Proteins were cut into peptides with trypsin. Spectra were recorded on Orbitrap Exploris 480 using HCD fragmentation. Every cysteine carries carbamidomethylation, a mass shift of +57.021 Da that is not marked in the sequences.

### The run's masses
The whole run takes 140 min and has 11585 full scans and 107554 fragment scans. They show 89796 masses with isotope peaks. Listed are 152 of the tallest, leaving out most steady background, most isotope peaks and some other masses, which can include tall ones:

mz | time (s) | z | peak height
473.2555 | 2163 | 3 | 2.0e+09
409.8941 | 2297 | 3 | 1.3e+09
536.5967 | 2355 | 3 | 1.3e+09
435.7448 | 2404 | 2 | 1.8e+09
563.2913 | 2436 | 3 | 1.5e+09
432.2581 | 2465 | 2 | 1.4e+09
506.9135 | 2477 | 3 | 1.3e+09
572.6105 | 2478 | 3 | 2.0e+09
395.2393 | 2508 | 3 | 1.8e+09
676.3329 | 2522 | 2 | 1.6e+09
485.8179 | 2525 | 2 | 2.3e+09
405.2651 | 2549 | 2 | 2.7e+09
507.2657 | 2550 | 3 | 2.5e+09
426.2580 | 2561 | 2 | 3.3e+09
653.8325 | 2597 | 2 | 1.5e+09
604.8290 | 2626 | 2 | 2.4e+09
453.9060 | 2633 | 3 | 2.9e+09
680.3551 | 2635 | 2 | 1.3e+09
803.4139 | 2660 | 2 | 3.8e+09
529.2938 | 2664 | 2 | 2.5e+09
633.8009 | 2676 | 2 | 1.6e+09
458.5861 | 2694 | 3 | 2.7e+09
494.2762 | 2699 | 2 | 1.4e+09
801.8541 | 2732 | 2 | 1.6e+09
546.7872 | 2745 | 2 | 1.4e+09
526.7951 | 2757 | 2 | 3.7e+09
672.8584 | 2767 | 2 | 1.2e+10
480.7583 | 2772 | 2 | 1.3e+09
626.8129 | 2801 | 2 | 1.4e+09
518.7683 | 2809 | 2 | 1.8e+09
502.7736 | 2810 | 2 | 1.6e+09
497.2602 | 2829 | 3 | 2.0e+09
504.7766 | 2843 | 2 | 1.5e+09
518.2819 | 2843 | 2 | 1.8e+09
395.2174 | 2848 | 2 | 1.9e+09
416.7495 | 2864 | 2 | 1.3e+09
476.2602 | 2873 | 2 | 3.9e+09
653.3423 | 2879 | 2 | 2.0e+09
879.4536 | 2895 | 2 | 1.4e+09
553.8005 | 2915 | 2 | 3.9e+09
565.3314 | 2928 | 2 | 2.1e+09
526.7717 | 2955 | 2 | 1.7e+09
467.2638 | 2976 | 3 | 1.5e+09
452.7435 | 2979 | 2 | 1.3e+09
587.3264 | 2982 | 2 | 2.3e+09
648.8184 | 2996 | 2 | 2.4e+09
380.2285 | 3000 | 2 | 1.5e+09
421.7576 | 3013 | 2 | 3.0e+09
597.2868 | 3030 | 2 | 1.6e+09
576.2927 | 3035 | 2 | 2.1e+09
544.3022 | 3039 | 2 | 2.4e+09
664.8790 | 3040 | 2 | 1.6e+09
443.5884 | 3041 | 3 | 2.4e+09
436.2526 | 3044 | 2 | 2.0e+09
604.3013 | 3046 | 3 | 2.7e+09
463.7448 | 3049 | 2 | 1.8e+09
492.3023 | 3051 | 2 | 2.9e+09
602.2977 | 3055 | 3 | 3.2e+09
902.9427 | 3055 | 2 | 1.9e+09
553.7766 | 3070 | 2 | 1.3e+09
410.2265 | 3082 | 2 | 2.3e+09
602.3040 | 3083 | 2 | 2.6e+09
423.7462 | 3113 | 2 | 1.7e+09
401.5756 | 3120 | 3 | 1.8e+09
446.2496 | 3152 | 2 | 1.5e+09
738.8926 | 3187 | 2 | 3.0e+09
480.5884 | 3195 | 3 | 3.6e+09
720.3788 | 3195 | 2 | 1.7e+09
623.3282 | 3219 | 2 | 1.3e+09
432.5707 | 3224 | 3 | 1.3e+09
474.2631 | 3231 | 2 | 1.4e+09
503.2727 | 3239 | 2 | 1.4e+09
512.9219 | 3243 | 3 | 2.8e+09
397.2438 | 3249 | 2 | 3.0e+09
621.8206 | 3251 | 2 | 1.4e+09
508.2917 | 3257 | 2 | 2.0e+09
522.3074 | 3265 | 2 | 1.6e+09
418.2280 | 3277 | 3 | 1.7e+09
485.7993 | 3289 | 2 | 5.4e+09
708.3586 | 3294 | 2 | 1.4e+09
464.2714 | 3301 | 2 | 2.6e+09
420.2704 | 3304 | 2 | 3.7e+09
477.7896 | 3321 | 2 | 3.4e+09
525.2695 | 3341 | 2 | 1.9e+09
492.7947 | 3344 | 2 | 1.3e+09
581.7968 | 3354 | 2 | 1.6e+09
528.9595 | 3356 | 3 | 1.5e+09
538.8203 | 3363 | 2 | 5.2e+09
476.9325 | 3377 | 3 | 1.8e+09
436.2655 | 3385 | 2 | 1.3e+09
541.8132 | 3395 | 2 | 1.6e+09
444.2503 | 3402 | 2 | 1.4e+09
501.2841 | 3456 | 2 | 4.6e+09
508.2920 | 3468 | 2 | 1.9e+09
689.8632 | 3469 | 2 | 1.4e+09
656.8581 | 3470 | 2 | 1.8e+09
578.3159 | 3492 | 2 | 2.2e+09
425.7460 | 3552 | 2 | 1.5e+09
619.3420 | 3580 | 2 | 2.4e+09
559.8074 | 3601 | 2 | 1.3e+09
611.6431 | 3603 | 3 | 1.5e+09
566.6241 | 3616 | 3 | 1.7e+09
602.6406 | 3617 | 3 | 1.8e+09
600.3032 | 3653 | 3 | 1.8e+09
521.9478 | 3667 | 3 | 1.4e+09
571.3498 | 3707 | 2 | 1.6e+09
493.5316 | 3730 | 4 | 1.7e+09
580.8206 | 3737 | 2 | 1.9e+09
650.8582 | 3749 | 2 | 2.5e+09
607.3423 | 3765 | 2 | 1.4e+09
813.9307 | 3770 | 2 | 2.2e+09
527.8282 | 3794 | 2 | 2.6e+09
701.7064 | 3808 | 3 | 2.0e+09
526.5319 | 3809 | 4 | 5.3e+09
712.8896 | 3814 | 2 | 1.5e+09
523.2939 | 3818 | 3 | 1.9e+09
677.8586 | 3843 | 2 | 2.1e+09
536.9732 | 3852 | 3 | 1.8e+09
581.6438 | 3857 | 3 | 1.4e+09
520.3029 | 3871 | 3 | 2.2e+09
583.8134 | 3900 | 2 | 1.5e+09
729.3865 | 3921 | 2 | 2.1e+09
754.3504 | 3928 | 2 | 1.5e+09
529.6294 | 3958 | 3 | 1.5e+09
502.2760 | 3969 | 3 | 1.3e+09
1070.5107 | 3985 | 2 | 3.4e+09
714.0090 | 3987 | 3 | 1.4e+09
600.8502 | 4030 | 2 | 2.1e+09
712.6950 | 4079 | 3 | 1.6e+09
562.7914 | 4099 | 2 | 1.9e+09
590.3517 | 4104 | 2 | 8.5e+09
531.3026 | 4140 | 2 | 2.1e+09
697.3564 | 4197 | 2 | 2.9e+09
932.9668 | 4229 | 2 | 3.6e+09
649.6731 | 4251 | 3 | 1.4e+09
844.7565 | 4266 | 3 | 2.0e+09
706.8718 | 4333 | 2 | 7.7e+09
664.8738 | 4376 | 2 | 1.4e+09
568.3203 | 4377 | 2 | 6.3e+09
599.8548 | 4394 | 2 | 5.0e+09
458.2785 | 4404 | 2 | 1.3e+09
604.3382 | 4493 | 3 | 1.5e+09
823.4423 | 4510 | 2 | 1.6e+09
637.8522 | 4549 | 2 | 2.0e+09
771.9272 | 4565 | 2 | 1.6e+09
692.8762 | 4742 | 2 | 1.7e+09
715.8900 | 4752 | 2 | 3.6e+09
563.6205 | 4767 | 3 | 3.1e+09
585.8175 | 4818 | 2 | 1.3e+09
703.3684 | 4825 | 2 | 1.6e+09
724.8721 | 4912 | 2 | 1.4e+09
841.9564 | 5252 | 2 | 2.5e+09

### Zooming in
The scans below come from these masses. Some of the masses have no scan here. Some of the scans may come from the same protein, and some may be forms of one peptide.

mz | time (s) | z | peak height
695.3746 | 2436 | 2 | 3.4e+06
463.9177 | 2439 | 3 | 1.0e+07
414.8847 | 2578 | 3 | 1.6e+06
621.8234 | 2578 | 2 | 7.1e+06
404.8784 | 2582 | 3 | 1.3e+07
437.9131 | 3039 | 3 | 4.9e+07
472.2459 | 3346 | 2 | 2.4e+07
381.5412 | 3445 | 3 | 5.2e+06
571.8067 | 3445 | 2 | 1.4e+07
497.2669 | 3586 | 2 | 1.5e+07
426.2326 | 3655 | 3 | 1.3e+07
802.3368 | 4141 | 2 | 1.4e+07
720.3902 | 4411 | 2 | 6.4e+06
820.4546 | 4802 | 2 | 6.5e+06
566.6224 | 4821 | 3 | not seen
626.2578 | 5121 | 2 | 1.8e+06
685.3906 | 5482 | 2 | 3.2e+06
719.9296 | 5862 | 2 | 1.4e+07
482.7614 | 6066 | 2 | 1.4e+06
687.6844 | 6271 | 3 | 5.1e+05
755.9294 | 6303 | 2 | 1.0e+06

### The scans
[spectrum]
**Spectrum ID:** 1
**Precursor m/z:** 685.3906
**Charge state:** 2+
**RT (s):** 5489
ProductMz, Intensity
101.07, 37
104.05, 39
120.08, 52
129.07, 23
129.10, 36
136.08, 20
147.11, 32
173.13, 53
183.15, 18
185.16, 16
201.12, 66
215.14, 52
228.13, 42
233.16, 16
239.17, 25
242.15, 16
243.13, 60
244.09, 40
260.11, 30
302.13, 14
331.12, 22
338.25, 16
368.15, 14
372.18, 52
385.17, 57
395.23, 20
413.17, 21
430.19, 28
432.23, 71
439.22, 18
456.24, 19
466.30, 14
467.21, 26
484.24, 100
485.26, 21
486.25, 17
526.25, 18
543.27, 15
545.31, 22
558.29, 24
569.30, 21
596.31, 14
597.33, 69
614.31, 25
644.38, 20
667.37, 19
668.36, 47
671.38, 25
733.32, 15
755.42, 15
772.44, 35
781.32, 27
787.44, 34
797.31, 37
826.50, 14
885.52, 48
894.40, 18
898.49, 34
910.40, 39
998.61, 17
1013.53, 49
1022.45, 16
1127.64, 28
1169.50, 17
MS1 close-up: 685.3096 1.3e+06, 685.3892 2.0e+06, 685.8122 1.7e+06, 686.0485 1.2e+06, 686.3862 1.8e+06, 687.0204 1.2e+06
Likeliest peptide: LEEIIQVLPGMK
Posterior probability: 99%
Source protein: ATP phosphoribosyltransferase (hisG, A0A6N2SX52, Bacteroides intestinalis)
Labelled peaks:
imm. Q 101.07
imm. M 104.05
y1-18 129.10
y1 147.11
a2 215.14
b2 243.13
b3 372.18
y4 432.23
b4 485.26
y5 545.31
y6 644.38
y7-17 755.42
y7 772.44
y8 885.52
y9 998.61
y10 1127.64
Apparently also in the isolation window: GADIDNILYFTK/2 at m/z 685.35, with b2 129.07, b3 244.09, y3 395.23, y4 558.29, y5 671.38, y8 1013.53

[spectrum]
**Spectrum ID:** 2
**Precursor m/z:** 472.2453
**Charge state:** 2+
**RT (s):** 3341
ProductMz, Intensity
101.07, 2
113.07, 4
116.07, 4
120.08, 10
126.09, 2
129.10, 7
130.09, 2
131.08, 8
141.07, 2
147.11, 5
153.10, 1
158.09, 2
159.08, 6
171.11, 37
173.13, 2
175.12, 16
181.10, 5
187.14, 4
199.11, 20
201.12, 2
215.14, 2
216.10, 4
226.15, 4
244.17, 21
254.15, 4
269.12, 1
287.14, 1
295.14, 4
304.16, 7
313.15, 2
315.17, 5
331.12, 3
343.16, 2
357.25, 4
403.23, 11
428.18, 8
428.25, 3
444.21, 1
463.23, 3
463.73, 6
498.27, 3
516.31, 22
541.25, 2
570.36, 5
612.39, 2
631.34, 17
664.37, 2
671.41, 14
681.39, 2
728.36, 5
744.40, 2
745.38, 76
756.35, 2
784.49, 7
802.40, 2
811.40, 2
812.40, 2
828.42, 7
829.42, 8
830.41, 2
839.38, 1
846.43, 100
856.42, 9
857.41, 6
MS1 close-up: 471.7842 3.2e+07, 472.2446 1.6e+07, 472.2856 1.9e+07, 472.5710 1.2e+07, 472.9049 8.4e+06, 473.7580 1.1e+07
Likeliest peptide: TNPDDLLR
Posterior probability: 60%
Source protein: RagB/SusD family nutrient uptake outer membrane protein (DW027_20775, A0A415KCB0, Bacteroides xylanisolvens), if the peptide is right
Labelled peaks:
y1-17 158.09
y1 175.12
b2 216.10
b3-18 295.14
b3 313.15
b4 428.18
p-17^2+ 463.73
y4 516.31
y5 631.34
Apparently also in the isolation window: GTLTNVLPK/2 at m/z 471.79, with y1 147.11, b2 159.08, y2 244.17, y3 357.25, y5 570.36, y6 671.41, y7 784.49

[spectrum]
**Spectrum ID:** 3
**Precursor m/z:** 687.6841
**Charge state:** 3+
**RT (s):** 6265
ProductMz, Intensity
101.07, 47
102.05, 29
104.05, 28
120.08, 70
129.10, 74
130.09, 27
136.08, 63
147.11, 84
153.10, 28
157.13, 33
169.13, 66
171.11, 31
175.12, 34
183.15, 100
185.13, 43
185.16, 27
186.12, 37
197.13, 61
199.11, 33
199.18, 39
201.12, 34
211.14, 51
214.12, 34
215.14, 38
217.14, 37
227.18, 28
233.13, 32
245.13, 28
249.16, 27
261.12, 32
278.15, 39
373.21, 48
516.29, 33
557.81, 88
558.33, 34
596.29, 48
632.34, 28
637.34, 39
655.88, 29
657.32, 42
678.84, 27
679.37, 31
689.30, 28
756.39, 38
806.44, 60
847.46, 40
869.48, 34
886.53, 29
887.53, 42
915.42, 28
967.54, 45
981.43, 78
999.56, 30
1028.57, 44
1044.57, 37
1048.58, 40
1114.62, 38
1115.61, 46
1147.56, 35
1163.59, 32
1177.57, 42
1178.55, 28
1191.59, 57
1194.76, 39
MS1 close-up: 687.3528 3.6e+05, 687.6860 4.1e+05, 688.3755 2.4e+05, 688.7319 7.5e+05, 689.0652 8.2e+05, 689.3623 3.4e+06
Likeliest peptide: unidentified

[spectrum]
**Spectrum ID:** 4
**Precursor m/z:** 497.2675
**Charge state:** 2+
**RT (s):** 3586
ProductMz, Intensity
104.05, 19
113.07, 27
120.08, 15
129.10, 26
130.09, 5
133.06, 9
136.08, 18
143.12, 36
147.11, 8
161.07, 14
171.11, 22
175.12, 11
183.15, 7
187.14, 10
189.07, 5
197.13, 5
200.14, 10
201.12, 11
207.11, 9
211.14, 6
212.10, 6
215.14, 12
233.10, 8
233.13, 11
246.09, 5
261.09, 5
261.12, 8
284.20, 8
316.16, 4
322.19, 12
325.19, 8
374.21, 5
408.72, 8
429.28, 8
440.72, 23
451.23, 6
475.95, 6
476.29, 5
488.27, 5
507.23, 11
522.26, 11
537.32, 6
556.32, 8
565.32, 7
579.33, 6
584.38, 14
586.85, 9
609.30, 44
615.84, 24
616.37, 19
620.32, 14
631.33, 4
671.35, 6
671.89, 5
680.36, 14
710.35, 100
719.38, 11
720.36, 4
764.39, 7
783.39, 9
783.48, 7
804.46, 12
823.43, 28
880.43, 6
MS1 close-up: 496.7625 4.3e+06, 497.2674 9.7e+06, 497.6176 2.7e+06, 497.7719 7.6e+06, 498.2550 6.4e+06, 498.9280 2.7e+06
Likeliest peptide: GLITSAEFR
Posterior probability: 90%
Source protein: HAD family phosphatase (DWX27_17945, A0A3E4L375, Bacteroides intestinalis)
Labelled peaks:
imm. F 120.08
a2 143.12
b2 171.11
y1 175.12
b3 284.20
y2 322.19
y3 451.23
y4 522.26
y5 609.30
y6 710.35
y7 823.43

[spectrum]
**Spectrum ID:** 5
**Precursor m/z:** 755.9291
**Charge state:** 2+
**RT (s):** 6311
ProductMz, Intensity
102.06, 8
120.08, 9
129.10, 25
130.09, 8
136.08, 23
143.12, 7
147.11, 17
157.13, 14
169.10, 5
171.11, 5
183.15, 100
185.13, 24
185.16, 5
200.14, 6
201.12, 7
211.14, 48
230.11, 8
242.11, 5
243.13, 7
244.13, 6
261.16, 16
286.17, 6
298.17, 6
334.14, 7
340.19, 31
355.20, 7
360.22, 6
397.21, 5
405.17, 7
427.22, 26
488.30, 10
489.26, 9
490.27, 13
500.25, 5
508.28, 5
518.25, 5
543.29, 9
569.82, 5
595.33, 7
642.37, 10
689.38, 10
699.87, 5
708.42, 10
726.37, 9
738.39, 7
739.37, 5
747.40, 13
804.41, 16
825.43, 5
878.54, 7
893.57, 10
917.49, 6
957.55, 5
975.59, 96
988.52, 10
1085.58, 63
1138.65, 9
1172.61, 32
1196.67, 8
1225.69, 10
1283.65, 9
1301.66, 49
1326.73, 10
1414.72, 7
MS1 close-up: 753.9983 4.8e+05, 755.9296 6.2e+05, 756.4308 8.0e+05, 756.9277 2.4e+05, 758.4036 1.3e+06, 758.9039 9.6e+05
Likeliest peptide: IATSYPGILSTFLK
Posterior probability: 99%
Source protein: ATP phosphoribosyltransferase (hisG, A0A6N2SX52, Bacteroides intestinalis)
Labelled peaks:
imm. F 120.08
y1-18 129.10
y1-17 130.09
imm. Y 136.08
y1 147.11
a2 157.13
b2 185.13
b3 286.17
b4-18 355.20
internal SYPG 405.17
y9^2+ 488.30
b5-18 518.25
y10^2+ 569.82
y6 708.42
p-17^2+ 747.40
y8 878.54
y9 975.59
y10 1138.65
y11 1225.69
y12 1326.73

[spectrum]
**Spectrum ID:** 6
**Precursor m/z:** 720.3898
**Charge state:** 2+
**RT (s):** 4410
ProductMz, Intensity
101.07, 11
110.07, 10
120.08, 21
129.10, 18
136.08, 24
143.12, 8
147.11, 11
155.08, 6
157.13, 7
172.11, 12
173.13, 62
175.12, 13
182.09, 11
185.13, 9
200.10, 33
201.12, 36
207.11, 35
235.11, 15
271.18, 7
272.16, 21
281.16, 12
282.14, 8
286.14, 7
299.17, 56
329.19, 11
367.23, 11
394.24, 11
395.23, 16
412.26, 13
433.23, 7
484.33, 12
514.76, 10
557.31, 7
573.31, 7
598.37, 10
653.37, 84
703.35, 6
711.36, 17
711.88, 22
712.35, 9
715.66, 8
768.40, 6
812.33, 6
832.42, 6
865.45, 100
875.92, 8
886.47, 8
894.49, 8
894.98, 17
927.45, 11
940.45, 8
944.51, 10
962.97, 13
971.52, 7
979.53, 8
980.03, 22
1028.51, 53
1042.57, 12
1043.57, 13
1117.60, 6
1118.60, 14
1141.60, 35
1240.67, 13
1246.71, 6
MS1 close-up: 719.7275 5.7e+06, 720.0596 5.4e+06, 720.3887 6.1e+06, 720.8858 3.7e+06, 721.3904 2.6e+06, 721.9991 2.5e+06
Likeliest peptide: QAVIYPDPLNPGR
Posterior probability: 90%
Source protein: ATPase RavA (ravA_1, A0A6N2TQE5, Bacteroides intestinalis)
Labelled peaks:
a1 101.07
imm. Y 136.08
internal PG 155.08
a2 172.11
y1 175.12
b2-18 182.09
b2 200.10
a3 271.18
b3-18 281.16
b3-17 282.14
b3 299.17
y3 329.19
b4-18 394.24
b4-17 395.23
b4 412.26
y8^2+ 433.23
y9^2+ 514.76
b5-18 557.31
y6 653.37
p-17^2+ 711.88
y7 768.40
y8 865.45
b9-18 979.53
y9 1028.51
y10 1141.60
y11 1240.67
Apparently also in the isolation window: SLAVDAINQKNEYINPVIR/3 at m/z 719.72, with b2 201.12, b3 272.16, y4 484.33, y5 598.37, y9 1117.60

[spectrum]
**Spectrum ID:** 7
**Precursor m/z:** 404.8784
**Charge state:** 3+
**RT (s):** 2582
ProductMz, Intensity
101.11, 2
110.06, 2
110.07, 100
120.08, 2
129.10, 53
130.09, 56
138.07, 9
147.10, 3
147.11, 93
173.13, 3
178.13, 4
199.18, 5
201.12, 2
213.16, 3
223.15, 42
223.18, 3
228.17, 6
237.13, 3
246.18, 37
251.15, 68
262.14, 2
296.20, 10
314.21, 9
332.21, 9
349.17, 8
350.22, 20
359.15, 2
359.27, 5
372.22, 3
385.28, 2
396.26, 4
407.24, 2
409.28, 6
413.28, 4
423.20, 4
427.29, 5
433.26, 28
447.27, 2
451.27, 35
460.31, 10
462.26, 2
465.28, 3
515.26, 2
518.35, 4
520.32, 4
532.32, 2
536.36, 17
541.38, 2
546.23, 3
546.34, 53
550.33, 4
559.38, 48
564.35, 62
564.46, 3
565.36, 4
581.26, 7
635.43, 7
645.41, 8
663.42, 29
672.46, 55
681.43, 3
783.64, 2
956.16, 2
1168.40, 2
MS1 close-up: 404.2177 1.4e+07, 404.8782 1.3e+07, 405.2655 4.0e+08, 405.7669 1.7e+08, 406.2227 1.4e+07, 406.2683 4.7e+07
Likeliest peptide: none found
Part of the spectrum fits: HLVTIVK/2 at m/z 405.27, with y1 147.11, y2 246.18, b2 251.15, b3 350.22, y3 359.27, b4 451.27, y4 460.31, y5 559.38, b5 564.35, b6 663.42, y6 672.46

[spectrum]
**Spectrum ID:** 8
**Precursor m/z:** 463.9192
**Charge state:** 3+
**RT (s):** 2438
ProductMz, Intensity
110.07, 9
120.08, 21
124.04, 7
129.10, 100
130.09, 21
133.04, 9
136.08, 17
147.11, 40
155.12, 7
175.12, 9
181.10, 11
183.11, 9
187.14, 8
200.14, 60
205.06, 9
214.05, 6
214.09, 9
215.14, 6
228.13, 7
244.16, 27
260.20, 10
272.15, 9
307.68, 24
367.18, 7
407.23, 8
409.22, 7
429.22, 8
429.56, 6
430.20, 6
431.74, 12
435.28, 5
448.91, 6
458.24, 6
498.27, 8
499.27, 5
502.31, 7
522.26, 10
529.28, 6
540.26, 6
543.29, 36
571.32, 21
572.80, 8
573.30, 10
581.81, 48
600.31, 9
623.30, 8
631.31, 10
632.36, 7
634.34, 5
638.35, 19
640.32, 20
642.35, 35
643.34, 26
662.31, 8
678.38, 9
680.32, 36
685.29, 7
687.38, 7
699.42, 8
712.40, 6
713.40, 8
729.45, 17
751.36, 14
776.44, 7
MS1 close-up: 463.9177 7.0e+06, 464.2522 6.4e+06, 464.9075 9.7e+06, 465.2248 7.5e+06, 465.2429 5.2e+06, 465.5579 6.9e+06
Likeliest peptide: NLCDEKKEILK
Posterior probability: 99%
Source protein: ATP phosphoribosyltransferase (hisG, A0A6N2SX52, Bacteroides intestinalis)
Labelled peaks:
y1-18 129.10
y1-17 130.09
imm. C(cam) 133.04
y1 147.11
y3^2+ 187.14
a2 200.14
b2 228.13
y2 260.20
y7-18^2+ 435.28
p-17^3+ 458.24
y9-18^2+ 572.80
y9-17^2+ 573.30
y9^2+ 581.81
y10^2+ 638.35
Apparently also in the isolation window: ITRGDVAGTDYPK/3 at m/z 464.91, with b2 215.14, y2 244.16, y3 407.23, y4 522.26, b5 543.29, y5 623.30, b6 642.35, y6 680.32, b7 713.40, y7 751.36

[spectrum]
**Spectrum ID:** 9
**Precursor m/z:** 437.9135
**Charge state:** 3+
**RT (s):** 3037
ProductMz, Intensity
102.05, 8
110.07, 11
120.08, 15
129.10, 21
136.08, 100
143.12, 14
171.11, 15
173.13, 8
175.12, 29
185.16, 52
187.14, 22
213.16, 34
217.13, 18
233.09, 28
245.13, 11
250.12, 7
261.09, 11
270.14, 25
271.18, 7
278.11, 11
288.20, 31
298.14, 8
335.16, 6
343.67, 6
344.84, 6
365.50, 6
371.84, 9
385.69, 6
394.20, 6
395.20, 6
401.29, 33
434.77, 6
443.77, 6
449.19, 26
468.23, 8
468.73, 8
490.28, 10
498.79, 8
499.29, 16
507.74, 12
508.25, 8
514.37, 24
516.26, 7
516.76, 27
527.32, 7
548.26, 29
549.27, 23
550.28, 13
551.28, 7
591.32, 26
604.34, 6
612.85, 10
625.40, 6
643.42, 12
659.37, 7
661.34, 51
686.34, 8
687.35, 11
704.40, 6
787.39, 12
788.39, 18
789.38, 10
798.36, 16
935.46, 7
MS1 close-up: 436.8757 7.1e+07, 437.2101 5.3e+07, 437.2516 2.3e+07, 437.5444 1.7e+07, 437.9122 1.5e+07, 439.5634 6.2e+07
Likeliest peptide: NSIETEIKLHK
Posterior probability: 50%
Close rivals: DCKKEHIIIR [10%]
Source protein: ATP-binding protein (PN612_15285, A0AAW6F9H9, Parabacteroides distasonis), if the peptide is right
Labelled peaks (best match):
imm. E 102.05
imm. H 110.07
y1-18 129.10
b3-17 298.14
y7^2+ 434.77
y8-18^2+ 490.28
y8^2+ 499.29
b7 787.39

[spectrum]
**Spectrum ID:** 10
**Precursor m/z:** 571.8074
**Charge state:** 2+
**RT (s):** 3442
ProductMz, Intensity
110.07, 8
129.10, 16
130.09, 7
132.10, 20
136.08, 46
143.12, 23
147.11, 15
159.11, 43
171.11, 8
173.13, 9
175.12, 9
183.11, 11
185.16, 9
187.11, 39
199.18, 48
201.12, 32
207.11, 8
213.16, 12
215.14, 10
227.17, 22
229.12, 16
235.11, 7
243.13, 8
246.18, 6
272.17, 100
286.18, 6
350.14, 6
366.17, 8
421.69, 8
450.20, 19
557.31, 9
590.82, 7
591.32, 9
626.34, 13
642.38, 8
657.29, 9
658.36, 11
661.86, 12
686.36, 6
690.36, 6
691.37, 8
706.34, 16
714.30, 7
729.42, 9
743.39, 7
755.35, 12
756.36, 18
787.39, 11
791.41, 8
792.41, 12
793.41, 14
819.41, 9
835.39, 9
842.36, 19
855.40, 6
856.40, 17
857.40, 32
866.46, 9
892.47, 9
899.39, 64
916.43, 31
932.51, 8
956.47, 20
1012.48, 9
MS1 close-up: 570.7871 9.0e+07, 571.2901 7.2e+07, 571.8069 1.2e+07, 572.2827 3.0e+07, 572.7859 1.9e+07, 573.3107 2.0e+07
Likeliest peptide: LLEETGIDPR
Posterior probability: 99%
Source protein: HAD family phosphatase (DWX27_17945, A0A3E4L375, Bacteroides intestinalis)
Labelled peaks:
y1 175.12
a2 199.18
b2 227.17
y2 272.17
y5 557.31
y6 658.36
y7 787.39
y8 916.43

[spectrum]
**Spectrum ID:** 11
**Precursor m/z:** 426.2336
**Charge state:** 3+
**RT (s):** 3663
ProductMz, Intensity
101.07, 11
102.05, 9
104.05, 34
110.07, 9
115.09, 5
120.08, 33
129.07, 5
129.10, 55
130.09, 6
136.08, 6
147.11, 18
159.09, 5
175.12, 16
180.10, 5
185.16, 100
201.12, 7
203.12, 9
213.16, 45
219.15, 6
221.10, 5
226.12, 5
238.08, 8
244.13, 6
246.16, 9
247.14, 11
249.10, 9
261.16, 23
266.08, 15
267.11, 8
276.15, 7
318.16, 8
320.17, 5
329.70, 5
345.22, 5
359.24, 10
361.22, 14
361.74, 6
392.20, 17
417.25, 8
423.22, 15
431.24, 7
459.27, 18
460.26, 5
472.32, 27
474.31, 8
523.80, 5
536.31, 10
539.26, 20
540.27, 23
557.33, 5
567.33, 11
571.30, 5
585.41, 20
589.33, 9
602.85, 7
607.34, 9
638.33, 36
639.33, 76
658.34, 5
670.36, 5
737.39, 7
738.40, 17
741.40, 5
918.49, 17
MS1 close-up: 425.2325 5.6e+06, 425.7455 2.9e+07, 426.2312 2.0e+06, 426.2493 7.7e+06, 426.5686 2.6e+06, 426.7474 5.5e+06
Likeliest peptide: MVKPDVAIFEK
Posterior probability: 90%
Source protein: HAD family phosphatase (DWX27_17945, A0A3E4L375, Bacteroides intestinalis)
Labelled peaks:
imm. E 102.05
imm. M 104.05
imm. F 120.08
y1-18 129.10
y1-17 130.09
y1 147.11
a2 203.12
y2 276.15
y3 423.22
y9^2+ 523.80
y4 536.31
b5 571.30
y5-18 589.33
y5 607.34
b6 670.36
b7 741.40
y8 918.49

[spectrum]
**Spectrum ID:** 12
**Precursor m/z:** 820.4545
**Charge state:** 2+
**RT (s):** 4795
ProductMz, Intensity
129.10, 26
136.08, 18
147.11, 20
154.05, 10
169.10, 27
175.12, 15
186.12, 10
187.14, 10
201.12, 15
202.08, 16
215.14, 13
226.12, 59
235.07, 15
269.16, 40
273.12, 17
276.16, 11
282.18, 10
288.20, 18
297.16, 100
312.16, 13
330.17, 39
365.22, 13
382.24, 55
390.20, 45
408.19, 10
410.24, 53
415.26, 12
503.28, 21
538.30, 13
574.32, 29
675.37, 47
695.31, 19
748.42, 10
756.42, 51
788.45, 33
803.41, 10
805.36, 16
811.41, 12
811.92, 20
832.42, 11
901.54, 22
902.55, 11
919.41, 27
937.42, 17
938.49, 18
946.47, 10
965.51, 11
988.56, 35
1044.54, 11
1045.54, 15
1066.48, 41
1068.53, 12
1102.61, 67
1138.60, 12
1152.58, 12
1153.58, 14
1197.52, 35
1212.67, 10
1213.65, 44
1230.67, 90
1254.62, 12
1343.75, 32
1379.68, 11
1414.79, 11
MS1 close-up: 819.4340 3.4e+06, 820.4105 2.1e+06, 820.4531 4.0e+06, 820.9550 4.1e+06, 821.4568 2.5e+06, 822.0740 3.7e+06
Likeliest peptide: AGPAIQNSLLTAINEK
Posterior probability: 99%
Source protein: ATPase RavA (ravA_1, A0A6N2TQE5, Bacteroides intestinalis)
Labelled peaks:
y1-18 129.10
y1 147.11
internal PA 169.10
internal LT-28 187.14
internal SL 201.12
internal NS 202.08
internal LT 215.14
b3 226.12
a4 269.16
y2 276.16
internal PAI 282.18
b4 297.16
a5 382.24
y3 390.20
b5 410.24
internal SLLT 415.26
y4 503.28
b6 538.30
y5 574.32
y6 675.37
y14^2+ 756.42
y7 788.45
y8 901.54
y9 988.56
y10 1102.61
y11-18 1212.67
y11-17 1213.65
y11 1230.67
y12 1343.75
y13 1414.79

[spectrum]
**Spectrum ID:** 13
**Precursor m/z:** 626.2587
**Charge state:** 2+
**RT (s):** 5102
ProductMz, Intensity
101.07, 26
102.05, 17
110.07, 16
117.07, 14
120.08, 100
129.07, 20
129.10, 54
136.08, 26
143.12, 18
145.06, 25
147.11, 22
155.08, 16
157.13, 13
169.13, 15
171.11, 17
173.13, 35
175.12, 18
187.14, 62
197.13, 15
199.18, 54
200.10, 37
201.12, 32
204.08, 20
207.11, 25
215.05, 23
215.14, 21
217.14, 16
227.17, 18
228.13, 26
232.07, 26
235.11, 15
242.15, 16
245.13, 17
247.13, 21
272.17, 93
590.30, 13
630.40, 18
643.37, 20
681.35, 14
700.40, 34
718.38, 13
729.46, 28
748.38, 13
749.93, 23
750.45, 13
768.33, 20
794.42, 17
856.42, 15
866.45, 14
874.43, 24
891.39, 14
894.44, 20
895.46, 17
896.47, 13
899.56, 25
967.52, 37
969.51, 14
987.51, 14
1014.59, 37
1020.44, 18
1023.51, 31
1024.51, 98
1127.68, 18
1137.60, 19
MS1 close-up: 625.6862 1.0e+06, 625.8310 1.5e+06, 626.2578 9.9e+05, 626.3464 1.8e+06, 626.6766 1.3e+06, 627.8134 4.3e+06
Likeliest peptide: ACEDWSHLFS
Posterior probability: 90%
Source protein: HAD family phosphatase (DWX27_17945, A0A3E4L375, Bacteroides intestinalis)
Labelled peaks:
imm. E 102.05
imm. H 110.07
imm. F 120.08
a2 204.08
b2 232.07
y2-18 235.11
y5 590.30
y7 891.39
y8 1020.44
Apparently also in the isolation window: SGSFVNGTLDGIVNQLKK/3 at m/z 626.34, with b2 145.06, y1 147.11, y5 630.40, y6 729.46, y8 899.56, y9 1014.59, y10 1127.68

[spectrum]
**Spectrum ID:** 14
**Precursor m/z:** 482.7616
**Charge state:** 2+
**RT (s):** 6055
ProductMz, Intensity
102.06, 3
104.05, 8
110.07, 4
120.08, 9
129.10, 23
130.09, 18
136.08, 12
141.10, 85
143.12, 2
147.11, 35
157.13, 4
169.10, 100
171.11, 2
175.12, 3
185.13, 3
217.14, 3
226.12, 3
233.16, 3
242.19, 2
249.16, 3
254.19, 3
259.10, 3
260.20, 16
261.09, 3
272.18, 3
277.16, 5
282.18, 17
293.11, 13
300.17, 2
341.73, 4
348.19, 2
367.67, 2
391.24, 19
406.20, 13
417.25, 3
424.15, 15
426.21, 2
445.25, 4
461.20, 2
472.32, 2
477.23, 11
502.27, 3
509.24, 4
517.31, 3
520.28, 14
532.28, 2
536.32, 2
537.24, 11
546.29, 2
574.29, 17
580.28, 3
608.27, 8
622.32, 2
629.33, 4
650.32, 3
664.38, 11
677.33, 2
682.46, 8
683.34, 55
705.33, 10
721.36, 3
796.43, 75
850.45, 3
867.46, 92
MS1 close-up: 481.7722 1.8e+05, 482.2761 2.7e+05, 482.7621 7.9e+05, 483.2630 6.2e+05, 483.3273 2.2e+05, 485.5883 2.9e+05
Likeliest peptide: MISLEFPK
Posterior probability: 55%
Close rivals: PAIMEYLK [20%]
Source protein: Receptor L domain protein (BILFYP9_02833, A0A6N2VSX7, Bacteroides intestinalis), if the peptide is right
Labelled peaks (best match):
imm. E 102.06
imm. M 104.05
imm. F 120.08
y1-18 129.10
y1-17 130.09
y1 147.11
a2 217.14
y3 391.24
y7^2+ 417.25
b4 445.25
y4-18 502.27
y4 520.28
b5 574.29
b6 721.36

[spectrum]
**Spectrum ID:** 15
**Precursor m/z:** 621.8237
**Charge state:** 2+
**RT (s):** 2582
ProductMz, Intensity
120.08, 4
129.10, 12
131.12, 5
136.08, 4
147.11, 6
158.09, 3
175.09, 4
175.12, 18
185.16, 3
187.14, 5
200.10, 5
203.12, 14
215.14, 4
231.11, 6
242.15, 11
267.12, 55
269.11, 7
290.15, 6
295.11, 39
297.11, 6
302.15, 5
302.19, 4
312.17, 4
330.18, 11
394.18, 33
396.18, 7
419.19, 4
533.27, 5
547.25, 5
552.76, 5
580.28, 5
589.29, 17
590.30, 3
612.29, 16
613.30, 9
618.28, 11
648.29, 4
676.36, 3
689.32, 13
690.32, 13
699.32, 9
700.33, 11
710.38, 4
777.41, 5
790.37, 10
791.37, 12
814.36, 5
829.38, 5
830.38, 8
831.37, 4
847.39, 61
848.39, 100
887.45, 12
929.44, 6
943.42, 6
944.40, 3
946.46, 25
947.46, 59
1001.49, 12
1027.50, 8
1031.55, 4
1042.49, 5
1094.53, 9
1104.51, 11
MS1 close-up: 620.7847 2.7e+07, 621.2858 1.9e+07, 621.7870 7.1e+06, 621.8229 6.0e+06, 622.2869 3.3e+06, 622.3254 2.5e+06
Likeliest peptide: RLPLDDEGTAR
Posterior probability: 90%
Source protein: ATPase RavA (ravA_1, A0A6N2TQE5, Bacteroides intestinalis)
Labelled peaks:
y1-17 158.09
y1 175.12
y3-17 330.18
y5 533.27
y6 648.29
b6 710.38
Apparently also in the isolation window: M(+15.99)FVGTAAQEDR/2 at m/z 620.78, with y2 290.15, b2 295.11, b3 394.18, y3 419.19, y4 547.25, y5 618.28, y6 689.32, y7 790.37, y8 847.39, y9 946.46

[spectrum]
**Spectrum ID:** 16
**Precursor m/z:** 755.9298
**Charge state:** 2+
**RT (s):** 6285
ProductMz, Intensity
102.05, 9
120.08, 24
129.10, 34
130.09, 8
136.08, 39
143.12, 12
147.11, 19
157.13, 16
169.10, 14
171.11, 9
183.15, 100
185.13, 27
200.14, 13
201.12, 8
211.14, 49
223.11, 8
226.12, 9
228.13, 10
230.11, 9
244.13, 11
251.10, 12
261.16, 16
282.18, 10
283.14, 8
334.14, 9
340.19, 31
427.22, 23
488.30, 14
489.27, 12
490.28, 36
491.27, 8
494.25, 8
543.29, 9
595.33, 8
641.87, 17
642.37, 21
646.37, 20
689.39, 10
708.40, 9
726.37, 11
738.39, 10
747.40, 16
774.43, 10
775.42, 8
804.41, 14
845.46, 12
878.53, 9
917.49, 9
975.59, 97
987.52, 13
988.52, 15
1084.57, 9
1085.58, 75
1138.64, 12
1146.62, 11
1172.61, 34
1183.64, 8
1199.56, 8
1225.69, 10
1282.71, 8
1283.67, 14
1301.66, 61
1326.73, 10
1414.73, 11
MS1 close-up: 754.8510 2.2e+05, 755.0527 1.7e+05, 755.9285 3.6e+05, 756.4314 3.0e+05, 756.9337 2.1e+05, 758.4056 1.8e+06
The same precursor as scan 5 and at about the same time. Shared peaks include scan 5's b2, y1, y8, y9, y9^2+, y10, y11 and y12.
Likeliest peptide: IATSYPGILSTFLK
Posterior probability: 90%
Source protein: ATP phosphoribosyltransferase (hisG, A0A6N2SX52, Bacteroides intestinalis)
Labelled peaks:
imm. F 120.08
y1-18 129.10
y1-17 130.09
imm. Y 136.08
y1 147.11
a2 157.13
b2 185.13
y9^2+ 488.30
y8 878.53
y9 975.59
y10 1138.64
y11 1225.69
y12 1326.73

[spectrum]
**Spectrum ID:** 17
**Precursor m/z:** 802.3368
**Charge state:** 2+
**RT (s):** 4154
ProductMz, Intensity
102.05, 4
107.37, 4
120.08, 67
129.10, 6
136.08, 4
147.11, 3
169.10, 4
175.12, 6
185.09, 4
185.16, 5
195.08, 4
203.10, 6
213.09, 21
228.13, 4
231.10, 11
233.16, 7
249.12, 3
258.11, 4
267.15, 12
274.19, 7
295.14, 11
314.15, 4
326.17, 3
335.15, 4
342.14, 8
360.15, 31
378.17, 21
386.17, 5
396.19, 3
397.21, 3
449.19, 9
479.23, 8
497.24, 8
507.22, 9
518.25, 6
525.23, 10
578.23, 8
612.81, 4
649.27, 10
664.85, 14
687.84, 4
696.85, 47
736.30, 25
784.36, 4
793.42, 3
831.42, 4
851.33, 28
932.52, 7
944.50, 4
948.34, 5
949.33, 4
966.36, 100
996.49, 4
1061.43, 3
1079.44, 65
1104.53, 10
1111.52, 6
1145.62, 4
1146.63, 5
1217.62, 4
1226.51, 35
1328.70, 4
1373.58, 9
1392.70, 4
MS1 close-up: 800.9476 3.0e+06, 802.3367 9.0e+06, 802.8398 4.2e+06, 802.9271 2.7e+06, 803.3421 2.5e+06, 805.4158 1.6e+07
Likeliest peptide: ETFFIDDSAENCR
Posterior probability: 99%
Source protein: HAD family phosphatase (DWX27_17945, A0A3E4L375, Bacteroides intestinalis)
Labelled peaks:
a1 102.05
imm. F 120.08
y1 175.12
a2 203.10
b2-18 213.09
b2 231.10
internal TF 249.12
internal FF-28 267.15
internal FF 295.14
y2 335.15
b3-18 360.15
b3 378.17
internal TFF 396.19
y3 449.19
a4 497.24
b4-18 507.22
b4 525.23
y4 578.23
y5 649.27
y6 736.30
y7 851.33
y8-18 948.34
y8-17 949.33
y8 966.36
y9-18 1061.43
y9 1079.44
y10 1226.51
y11 1373.58

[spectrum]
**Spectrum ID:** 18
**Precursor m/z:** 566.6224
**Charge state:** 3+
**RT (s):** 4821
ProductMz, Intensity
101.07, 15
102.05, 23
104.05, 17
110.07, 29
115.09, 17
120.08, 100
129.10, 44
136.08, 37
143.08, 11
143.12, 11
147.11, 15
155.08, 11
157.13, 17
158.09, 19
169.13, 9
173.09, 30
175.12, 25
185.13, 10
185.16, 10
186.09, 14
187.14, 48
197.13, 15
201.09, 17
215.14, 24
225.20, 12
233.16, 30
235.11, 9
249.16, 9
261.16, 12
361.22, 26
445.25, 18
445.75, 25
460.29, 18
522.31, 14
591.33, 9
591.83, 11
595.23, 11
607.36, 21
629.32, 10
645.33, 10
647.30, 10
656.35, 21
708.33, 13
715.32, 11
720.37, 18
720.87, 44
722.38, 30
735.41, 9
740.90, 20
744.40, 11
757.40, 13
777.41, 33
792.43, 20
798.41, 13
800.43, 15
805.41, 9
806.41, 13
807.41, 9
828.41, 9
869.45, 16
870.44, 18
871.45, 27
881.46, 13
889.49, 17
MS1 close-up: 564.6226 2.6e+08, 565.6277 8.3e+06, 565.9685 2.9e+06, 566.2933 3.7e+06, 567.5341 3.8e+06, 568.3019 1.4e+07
Likeliest peptide: no confident match

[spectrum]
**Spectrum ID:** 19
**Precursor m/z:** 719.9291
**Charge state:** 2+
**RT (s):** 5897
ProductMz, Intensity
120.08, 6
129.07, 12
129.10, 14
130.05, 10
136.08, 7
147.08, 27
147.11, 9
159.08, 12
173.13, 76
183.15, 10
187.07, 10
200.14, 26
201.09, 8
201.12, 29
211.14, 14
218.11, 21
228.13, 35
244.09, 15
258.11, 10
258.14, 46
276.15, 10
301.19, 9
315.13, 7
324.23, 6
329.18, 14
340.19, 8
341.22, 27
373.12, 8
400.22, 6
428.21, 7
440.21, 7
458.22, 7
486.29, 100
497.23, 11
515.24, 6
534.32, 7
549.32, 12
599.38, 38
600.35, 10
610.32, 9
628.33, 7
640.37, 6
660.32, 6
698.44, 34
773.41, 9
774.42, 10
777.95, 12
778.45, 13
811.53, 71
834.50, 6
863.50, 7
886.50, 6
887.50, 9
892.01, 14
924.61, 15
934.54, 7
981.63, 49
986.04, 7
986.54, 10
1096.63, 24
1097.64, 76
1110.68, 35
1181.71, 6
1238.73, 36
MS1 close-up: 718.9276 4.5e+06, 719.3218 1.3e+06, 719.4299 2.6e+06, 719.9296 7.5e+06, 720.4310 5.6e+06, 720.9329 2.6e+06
Likeliest peptide: SLGAEGILVLPIEK
Posterior probability: 99%
Source protein: ATP phosphoribosyltransferase (hisG, A0A6N2SX52, Bacteroides intestinalis)
Labelled peaks:
internal GA 129.07
y1-18 129.10
y1 147.11
internal EG-28 159.08
a2 173.13
internal LP-28 183.15
internal EG 187.07
internal AE 201.09
b2 201.12
internal LP 211.14
internal GAE 258.11
b3 258.14
y2 276.15
a4 301.19
internal GAEG 315.13
b4 329.18
internal PIE 340.19
b5-18 440.21
b5 458.22
y4 486.29
b6-18 497.23
b6 515.24
y5 599.38
b7-18 610.32
b7 628.33
y6 698.44
y7 811.53
y8 924.61
y9 981.63
y10 1110.68
y11 1181.71
y12 1238.73
Apparently also in the isolation window: NLLPLIIANGGVDK/2 at m/z 718.93, with b2 228.13, b3 341.22, y8 773.41, y9 886.50, y11 1096.63

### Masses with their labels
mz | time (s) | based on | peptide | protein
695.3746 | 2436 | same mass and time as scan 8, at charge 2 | NLCDEKKEILK | hisG
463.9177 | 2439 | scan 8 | NLCDEKKEILK | hisG
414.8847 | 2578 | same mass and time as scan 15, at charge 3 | RLPLDDEGTAR | ATPase RavA (A0A6N2TQE5)
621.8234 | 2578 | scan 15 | RLPLDDEGTAR | ATPase RavA (A0A6N2TQE5)
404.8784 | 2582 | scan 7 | not assigned | -
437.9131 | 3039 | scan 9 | NSIETEIKLHK (uncertain) | ATP-binding protein (A0AAW6F9H9), if the peptide is right
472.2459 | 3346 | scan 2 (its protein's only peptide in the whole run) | TNPDDLLR (uncertain) | RagB/SusD family nutrient uptake outer membrane protein (A0A415KCB0), if the peptide is right (rests on one peptide)
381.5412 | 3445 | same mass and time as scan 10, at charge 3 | LLEETGIDPR | HAD family phosphatase (A0A3E4L375)
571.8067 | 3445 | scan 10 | LLEETGIDPR | HAD family phosphatase (A0A3E4L375)
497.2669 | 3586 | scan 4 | GLITSAEFR | HAD family phosphatase (A0A3E4L375)
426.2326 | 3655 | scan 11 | MVKPDVAIFEK | HAD family phosphatase (A0A3E4L375)
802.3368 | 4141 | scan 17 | ETFFIDDSAENCR | HAD family phosphatase (A0A3E4L375)
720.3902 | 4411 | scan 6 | QAVIYPDPLNPGR | ATPase RavA (A0A6N2TQE5)
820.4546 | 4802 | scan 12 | AGPAIQNSLLTAINEK | ATPase RavA (A0A6N2TQE5)
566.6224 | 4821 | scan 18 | not assigned | -
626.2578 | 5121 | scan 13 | ACEDWSHLFS | HAD family phosphatase (A0A3E4L375)
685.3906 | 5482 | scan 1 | LEEIIQVLPGMK | hisG
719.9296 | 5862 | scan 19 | SLGAEGILVLPIEK | hisG
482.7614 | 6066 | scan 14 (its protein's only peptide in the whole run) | MISLEFPK (uncertain) | Receptor L domain protein (A0A6N2VSX7), if the peptide is right (rests on one peptide)
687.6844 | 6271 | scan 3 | not assigned | -
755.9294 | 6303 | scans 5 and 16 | IATSYPGILSTFLK | hisG

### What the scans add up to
- Scans 1, 5, 8, 16 and 19: 4 peptides of ATP phosphoribosyltransferase (hisG, A0A6N2SX52, Bacteroides intestinalis). These scans cover residues 114-127, 187-197, 224-235 and 268-281 of its 284 residues.
- Scans 4, 10, 11, 13 and 17: 5 peptides of HAD family phosphatase (DWX27_17945, A0A3E4L375, Bacteroides intestinalis). These scans cover residues 56-64, 149-182 and 196-205 of its 205 residues.
- Scans 6, 12 and 15: 3 peptides of ATPase RavA (ravA_1, A0A6N2TQE5, Bacteroides intestinalis). These scans cover residues 115-130, 236-246 and 384-396 of its 536 residues.